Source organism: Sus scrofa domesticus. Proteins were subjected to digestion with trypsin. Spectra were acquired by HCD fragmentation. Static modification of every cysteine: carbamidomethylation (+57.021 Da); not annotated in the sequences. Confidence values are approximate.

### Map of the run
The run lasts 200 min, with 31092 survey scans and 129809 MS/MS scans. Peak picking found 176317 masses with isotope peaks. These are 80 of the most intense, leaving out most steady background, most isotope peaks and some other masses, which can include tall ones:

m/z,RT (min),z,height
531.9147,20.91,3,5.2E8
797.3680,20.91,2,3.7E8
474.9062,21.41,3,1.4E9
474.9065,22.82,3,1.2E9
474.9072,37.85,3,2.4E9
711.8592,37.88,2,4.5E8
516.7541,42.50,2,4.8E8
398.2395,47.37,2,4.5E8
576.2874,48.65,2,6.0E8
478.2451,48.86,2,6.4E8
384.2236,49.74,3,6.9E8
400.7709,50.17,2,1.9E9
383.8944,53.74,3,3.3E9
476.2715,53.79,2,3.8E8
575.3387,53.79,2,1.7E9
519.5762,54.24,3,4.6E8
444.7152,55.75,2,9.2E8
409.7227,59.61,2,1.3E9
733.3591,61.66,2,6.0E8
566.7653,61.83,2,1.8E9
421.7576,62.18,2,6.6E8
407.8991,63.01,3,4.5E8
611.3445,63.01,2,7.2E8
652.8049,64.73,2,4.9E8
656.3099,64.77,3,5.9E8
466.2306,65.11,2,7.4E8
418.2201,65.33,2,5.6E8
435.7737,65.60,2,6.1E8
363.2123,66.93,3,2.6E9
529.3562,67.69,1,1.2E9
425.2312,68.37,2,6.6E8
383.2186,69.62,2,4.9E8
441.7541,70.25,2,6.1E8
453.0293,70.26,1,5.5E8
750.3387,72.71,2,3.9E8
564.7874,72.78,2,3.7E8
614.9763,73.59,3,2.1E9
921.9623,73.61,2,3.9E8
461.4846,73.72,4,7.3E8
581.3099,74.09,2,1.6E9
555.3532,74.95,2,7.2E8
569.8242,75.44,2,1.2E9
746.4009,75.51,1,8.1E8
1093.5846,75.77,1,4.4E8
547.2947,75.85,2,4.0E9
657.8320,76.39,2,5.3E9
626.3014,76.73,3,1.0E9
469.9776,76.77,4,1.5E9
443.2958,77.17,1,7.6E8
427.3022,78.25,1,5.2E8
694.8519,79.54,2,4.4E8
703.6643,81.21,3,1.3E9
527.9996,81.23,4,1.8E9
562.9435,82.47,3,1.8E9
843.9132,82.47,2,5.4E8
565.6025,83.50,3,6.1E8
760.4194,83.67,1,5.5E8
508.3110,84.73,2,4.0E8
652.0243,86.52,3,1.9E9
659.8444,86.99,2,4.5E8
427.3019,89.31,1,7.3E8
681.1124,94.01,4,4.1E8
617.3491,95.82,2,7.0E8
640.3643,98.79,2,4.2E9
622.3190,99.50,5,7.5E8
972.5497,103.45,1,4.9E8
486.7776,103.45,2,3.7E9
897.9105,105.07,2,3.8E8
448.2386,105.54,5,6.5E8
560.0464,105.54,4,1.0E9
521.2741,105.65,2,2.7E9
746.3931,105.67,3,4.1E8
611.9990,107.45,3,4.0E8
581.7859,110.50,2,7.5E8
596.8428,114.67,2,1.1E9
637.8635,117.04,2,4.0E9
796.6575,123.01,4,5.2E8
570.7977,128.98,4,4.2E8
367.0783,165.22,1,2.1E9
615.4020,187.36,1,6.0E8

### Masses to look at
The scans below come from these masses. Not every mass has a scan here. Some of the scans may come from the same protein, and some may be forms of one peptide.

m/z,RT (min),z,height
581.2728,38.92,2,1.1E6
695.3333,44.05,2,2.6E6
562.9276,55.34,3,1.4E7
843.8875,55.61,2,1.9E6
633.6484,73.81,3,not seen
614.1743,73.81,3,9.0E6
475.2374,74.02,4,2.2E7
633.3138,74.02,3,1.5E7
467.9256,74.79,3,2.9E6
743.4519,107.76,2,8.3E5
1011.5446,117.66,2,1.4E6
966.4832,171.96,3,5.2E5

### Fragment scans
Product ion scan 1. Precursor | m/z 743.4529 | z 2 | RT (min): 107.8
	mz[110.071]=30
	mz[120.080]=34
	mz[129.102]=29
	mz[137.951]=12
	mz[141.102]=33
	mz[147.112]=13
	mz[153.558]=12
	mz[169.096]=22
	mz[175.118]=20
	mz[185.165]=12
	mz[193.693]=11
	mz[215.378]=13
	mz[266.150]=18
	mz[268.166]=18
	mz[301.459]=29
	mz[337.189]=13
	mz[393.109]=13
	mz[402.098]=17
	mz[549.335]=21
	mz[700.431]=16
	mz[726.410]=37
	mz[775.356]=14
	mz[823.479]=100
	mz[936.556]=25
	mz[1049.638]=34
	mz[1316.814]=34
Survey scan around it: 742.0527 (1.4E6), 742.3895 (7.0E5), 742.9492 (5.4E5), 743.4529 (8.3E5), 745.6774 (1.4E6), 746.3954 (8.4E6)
Annotated peaks: 175.118 [y1 +R], 823.479 [y9], 936.556 [y10 +I], 1049.638 [y11 +I], 1316.814 [y14 +PAV], 169.096 [b2 +AP], 266.150 [b3 +P], 337.189 [b4 +A], 549.335 [b6 +VI], 141.102 [a2], 268.166 [int PAV]
Leading candidate: APPAVIIPAAAPLAGR via the M+1 peak
Probability: 0.90

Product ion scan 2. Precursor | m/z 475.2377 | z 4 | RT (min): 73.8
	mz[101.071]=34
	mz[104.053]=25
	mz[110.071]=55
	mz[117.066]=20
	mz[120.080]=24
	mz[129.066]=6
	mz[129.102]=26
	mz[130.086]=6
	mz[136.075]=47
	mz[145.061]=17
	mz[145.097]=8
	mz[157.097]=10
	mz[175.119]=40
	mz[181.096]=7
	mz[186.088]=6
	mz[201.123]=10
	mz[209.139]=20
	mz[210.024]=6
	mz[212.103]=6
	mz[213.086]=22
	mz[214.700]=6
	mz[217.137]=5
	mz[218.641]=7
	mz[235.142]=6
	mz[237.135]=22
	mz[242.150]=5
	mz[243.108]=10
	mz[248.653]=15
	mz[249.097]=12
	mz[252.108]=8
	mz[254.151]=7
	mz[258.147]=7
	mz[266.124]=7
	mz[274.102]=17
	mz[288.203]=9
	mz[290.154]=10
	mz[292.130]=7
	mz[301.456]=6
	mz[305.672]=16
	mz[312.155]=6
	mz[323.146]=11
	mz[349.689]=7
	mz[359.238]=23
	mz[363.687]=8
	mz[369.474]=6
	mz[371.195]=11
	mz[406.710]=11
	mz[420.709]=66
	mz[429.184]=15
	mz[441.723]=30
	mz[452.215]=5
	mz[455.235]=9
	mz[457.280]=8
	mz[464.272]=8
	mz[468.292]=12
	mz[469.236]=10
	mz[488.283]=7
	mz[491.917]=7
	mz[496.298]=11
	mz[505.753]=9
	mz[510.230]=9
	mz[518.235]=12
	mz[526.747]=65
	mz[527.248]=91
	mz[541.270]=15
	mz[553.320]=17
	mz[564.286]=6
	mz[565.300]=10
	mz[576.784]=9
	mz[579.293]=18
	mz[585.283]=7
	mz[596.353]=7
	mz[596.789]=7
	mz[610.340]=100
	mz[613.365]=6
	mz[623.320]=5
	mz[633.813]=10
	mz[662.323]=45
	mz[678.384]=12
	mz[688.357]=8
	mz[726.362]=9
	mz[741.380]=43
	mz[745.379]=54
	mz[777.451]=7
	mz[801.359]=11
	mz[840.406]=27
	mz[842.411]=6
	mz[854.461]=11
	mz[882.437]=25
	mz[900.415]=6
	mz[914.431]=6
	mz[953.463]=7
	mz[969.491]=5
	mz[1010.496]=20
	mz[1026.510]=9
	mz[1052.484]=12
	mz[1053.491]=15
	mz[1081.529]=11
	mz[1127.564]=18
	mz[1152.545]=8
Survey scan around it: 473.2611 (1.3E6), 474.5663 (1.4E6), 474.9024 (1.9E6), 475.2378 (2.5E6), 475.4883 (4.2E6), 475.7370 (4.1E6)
Annotated peaks: 175.119 [y1 +R], 288.203 [y2 +I], 359.238 [y3 +A], 496.298 [y4 +H], 248.653 [y4++], 553.320 [y5 +G], 610.340 [y6 +G], 305.672 [y6++], 741.380 [y7 +M], 371.195 [y7++], 854.461 [y8 +L], 969.491 [y9 +D], 1026.510 [y10 +G], 1127.564 [y11 +T], 564.286 [y11++], 455.235 [y13+++ +HV], 145.061 [b2 +SG], 117.066 [a2], 252.108 [int GGH], 258.147 [int VTG], 266.124 [int GHA], 274.102 [int TGD], 323.146 [int GGHA], 101.071 [Imm-Q], 104.053 [Imm-M], 110.071 [Imm-H], 136.075 [Imm-Y]
Leading candidate: SGVYQHVTGDLMGGHAIR
Probability: 0.99
Probably mixed in: VGGQAGAHGAEALER, 3+, precursor 474.91. Ions: 157.097 [b2], 488.283 [y4], 541.270 [b7], 688.357 [y6], 745.379 [y7], 882.437 [y8], 1010.496 [y10], 1081.529 [y11]

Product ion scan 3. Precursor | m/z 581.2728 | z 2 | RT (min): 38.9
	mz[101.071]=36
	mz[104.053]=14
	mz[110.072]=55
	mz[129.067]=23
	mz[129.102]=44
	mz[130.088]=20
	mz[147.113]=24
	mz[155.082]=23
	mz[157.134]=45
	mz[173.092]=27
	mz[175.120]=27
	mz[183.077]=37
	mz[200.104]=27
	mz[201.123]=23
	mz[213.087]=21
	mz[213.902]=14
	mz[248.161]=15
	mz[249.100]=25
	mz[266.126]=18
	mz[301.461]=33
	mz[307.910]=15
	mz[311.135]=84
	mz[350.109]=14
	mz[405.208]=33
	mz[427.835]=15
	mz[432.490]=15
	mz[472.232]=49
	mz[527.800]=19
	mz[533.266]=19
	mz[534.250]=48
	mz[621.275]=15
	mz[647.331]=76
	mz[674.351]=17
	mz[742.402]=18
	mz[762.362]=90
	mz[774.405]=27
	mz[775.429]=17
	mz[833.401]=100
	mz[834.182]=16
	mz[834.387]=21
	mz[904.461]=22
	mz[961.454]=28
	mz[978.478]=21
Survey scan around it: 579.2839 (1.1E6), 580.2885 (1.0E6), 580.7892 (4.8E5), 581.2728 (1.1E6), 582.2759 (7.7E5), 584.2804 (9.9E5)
Annotated peaks: 175.120 [y1 +R], 405.208 [y3 +TE], 534.250 [y4 +E], 647.331 [y5 +I], 762.362 [y6 +D], 833.401 [y7 +A], 961.454 [y8 +Q], 472.232 [y8-H2O++], 183.077 [b2-H2O], 311.135 [b3-H2O], 173.092 [a2], 200.104 [int AQ], 101.071 [Imm-Q]
Leading candidate: EAQADIETER
Probability: 0.99

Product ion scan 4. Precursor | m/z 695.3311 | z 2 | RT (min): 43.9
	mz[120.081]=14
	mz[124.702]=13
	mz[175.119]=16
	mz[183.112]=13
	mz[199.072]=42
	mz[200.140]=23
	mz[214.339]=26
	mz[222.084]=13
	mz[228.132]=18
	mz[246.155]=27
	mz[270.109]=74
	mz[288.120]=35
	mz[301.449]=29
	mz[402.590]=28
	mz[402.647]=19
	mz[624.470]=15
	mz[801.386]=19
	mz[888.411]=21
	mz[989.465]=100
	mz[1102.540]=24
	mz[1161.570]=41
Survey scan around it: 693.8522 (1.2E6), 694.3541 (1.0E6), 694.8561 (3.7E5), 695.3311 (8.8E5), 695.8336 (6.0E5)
Annotated peaks: 175.119 [y1 +R], 246.155 [y2 +A], 801.386 [y7], 888.411 [y8 +S], 989.465 [y9 +T], 1102.540 [y10 +I], 288.120 [b3 +DTA], 199.072 [b2-H2O], 270.109 [b3-H2O]
Leading candidate: DTAITSQNSPEAR
Probability: 0.99

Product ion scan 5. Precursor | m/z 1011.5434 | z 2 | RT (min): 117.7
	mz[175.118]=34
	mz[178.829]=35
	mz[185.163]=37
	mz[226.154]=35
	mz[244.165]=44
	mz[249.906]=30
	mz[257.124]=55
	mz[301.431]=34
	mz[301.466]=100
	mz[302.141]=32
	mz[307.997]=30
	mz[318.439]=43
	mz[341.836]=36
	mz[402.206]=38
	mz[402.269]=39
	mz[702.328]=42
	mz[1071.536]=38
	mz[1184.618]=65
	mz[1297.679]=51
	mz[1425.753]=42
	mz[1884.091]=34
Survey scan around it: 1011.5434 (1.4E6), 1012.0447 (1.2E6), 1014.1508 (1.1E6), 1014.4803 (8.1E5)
Annotated peaks: 244.165 [y2 +PK], 702.328 [y6], 1071.536 [y9 +QQL], 1184.618 [y10 +L], 1297.679 [y11 +I], 1425.753 [y12 +Q], 226.154 [y2-H2O], 185.163 [a2], 257.124 [int AGQ]
Leading candidate: LVAGQQQILQQLAEEEPK
Probability: 0.90

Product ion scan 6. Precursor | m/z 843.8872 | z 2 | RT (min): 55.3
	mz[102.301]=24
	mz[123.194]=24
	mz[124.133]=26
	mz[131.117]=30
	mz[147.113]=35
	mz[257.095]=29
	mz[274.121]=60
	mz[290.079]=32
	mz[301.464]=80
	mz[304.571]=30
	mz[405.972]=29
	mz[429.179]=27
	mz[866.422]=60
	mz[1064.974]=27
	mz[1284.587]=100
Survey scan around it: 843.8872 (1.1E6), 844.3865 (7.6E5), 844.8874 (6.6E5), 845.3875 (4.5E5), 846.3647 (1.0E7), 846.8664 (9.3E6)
Annotated peaks: 147.113 [y1 +K], 866.422 [y7], 1284.587 [y11], 274.121 [b2 +IC], 290.079 [int CE]
Leading candidate: ICEPGYTPSYKEDK
Probability: 0.90

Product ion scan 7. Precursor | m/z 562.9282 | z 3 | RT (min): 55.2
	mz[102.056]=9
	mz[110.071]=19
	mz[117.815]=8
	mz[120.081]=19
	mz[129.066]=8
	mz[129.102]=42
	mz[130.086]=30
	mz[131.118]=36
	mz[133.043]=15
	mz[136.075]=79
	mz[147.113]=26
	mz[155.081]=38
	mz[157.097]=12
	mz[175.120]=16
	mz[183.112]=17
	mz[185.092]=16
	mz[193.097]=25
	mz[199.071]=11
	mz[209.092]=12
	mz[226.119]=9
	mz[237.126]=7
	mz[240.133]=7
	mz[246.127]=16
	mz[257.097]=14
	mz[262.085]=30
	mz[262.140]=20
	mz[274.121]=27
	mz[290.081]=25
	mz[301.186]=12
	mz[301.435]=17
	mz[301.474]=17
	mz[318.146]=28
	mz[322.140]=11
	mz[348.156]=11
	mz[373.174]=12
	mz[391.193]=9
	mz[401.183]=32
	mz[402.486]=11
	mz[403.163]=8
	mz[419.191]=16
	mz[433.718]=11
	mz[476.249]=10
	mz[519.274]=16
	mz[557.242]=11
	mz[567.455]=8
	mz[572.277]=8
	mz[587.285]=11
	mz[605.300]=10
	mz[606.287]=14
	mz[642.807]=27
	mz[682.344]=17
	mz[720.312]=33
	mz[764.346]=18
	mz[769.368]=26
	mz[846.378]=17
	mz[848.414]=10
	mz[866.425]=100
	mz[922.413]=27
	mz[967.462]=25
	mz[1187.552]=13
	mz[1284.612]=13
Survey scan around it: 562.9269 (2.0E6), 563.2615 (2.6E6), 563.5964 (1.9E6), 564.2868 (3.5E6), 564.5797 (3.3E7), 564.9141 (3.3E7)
Same neutral mass as scan 6, in a different charge state and at about the same time. The peaks in common include scan 6's b2, y1, y7 and y11.
Annotated peaks: 147.113 [y1 +K], 262.140 [y2 +D], 519.274 [y4 +KE], 682.344 [y5 +Y], 769.368 [y6 +S], 866.425 [y7 +P], 433.718 [y7++], 967.462 [y8 +T], 1187.552 [y10 +GY], 1284.612 [y11 +P], 642.807 [y11++], 274.121 [b2 +IC], 403.163 [b3 +E], 557.242 [b5 +PG], 720.312 [b6 +Y], 129.102 [y1-H2O], 130.086 [y1-NH3], 373.174 [y3-H2O], 848.414 [y7-H2O], 246.127 [a2], 155.081 [int PG], 157.097 [int PS-CO], 185.092 [int PS], 262.085 [int CE-CO], 290.081 [int CE], 318.146 [int PGY], 322.140 [int GYT], 348.156 [int PSY], 419.191 [int PGYT], 476.249 [int PSYK], 102.056 [Imm-E], 133.043 [Imm-C(cam)], 136.075 [Imm-Y]
Leading candidate: ICEPGYTPSYKEDK
Probability: 0.99

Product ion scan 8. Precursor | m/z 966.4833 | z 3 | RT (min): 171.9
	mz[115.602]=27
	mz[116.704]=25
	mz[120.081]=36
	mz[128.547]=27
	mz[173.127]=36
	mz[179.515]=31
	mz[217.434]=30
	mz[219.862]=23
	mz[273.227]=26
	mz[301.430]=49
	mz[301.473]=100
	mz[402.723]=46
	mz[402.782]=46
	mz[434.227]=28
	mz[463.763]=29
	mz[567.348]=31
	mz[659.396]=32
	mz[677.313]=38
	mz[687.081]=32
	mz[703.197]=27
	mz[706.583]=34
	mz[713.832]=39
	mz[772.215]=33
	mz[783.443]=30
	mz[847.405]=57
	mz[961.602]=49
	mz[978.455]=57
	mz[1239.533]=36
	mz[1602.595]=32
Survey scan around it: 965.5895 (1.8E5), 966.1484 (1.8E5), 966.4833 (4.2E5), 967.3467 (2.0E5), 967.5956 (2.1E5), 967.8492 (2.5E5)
Annotated peaks: 434.227 [y4], 677.313 [y6 +QD], 847.405 [y8 +AV], 978.455 [y9 +M], 120.081 [Imm-F]
Leading candidate: LMTVVAGPDPVNTTFLNFMAVQDDTAK via the M+2 peak
Probability: 0.60

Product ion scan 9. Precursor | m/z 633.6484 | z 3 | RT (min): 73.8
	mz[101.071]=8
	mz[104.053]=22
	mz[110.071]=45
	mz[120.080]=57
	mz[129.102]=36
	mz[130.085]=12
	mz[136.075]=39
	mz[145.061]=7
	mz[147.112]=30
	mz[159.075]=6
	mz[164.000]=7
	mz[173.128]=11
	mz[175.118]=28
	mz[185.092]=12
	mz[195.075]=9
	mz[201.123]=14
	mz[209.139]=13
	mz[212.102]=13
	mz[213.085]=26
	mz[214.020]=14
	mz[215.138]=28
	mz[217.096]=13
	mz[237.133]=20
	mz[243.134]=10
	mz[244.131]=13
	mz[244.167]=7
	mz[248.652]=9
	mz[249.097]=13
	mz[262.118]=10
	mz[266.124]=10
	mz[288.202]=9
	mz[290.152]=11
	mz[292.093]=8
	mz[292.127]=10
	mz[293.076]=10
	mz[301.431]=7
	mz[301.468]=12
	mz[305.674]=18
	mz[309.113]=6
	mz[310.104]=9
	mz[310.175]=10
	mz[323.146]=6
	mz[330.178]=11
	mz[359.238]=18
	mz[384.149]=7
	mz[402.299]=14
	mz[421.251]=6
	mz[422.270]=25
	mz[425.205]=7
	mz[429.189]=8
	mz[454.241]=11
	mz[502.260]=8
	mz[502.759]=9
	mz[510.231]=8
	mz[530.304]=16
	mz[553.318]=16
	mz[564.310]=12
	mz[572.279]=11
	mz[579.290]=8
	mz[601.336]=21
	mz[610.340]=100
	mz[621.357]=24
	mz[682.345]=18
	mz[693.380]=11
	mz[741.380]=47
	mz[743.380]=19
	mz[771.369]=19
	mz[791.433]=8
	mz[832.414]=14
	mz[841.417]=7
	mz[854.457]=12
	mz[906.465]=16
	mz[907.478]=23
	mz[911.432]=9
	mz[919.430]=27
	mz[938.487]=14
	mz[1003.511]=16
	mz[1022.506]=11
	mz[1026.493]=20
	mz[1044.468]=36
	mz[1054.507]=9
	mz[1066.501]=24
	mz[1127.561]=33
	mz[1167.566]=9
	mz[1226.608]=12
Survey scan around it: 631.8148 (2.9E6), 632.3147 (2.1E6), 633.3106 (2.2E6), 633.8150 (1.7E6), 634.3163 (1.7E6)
Annotated peaks: 175.118 [y1 +R], 288.202 [y2 +I], 359.238 [y3 +A], 248.652 [y4++ +H], 553.318 [y5 +G], 610.340 [y6 +G], 305.674 [y6++], 741.380 [y7 +M], 854.457 [y8 +L], 1127.561 [y11 +TGD], 682.345 [y13++ +HV], 145.061 [b2 +SG], 244.131 [b3 +V], 771.369 [b7], 1044.468 [b10 +TGD], 911.432 [b9-H2O], 743.380 [a7], 266.124 [int GHA], 323.146 [int GGHA], 429.189 [int YQH], 101.071 [Imm-Q], 104.053 [Imm-M], 110.071 [Imm-H], 136.075 [Imm-Y]
Leading candidate: SGVYQHVTGDLMGGHAIR via the M+1 peak
Probability: 0.99

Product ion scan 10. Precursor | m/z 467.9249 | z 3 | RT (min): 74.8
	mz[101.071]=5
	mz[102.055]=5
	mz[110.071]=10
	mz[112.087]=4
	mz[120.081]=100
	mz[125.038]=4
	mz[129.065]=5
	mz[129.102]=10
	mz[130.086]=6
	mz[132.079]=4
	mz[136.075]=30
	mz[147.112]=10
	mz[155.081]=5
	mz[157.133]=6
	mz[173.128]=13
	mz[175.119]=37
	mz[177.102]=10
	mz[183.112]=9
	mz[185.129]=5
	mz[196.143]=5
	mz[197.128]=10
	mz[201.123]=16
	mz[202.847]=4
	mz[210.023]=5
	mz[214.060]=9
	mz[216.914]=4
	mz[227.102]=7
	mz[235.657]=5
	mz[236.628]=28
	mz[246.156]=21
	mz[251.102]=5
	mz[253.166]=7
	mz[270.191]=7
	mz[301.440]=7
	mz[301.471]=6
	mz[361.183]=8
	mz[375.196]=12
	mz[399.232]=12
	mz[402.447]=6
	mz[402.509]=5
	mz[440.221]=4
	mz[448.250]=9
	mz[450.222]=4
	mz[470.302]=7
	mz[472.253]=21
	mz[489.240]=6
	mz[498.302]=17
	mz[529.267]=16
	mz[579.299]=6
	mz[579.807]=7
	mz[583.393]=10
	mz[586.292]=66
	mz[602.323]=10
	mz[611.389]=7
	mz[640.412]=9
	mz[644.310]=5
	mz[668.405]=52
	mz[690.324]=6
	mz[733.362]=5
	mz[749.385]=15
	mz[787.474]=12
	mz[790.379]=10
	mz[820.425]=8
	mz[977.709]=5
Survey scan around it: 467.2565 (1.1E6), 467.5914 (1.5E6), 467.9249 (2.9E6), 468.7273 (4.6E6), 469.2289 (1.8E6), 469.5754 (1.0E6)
Annotated peaks: 175.119 [y1 +R], 246.156 [y2 +A], 375.196 [y3 +E], 472.253 [y4 +P], 236.628 [y4++], 529.267 [y5 +G], 586.292 [y6 +G], 733.362 [y7 +F], 790.379 [y8 +G], 270.191 [b2 +IR], 399.232 [b3 +E], 498.302 [b4 +V], 611.389 [b5 +L], 668.405 [b6 +G], 253.166 [b2-NH3], 583.393 [a5], 640.412 [a6], 155.081 [int GP], 227.102 [int PE], 102.055 [Imm-E], 112.087 [Imm-R-NH3], 120.081 [Imm-F]
Leading candidate: IREVLGFGGPEAR via the M+1 peak
Probability: 0.99

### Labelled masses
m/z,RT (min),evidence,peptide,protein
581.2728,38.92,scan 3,EAQADIETER,"1-phosphatidylinositol 4,5-bisphosphate phosphodiesterase (A0A480W191)"
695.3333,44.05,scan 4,DTAITSQNSPEAR,TCEA1
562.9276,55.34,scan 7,ICEPGYTPSYKEDK,CTSB
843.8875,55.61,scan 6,ICEPGYTPSYKEDK,CTSB
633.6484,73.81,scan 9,SGVYQHVTGDLMGGHAIR via the M+1 peak,CTSB
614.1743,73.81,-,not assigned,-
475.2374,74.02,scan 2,SGVYQHVTGDLMGGHAIR,CTSB
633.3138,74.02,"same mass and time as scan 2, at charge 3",SGVYQHVTGDLMGGHAIR,CTSB
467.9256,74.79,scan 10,IREVLGFGGPEAR via the M+1 peak,"1-phosphatidylinositol 4,5-bisphosphate phosphodiesterase (A0A480W191)"
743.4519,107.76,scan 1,APPAVIIPAAAPLAGR via the M+1 peak,WNK1
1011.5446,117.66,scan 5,LVAGQQQILQQLAEEEPK,"1-phosphatidylinositol 4,5-bisphosphate phosphodiesterase (A0A480W191)"
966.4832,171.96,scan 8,LMTVVAGPDPVNTTFLNFMAVQDDTAK via the M+2 peak (uncertain),"1-phosphatidylinositol 4,5-bisphosphate phosphodiesterase (A0A480W191), if the peptide is right"

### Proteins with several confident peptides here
- Scans 2, 6, 7 and 9: 2 peptides of Cathepsin B (CTSB, A1E295). These scans cover residues 210-223 and 264-281 of its 335 residues.
- Scans 3, 5 and 10: 3 peptides of 1-phosphatidylinositol 4,5-bisphosphate phosphodiesterase (A0A480W191). These scans cover residues 86-98, 1040-1049 and 1143-1160 of its 1227 residues. Scan 8 may belong here too.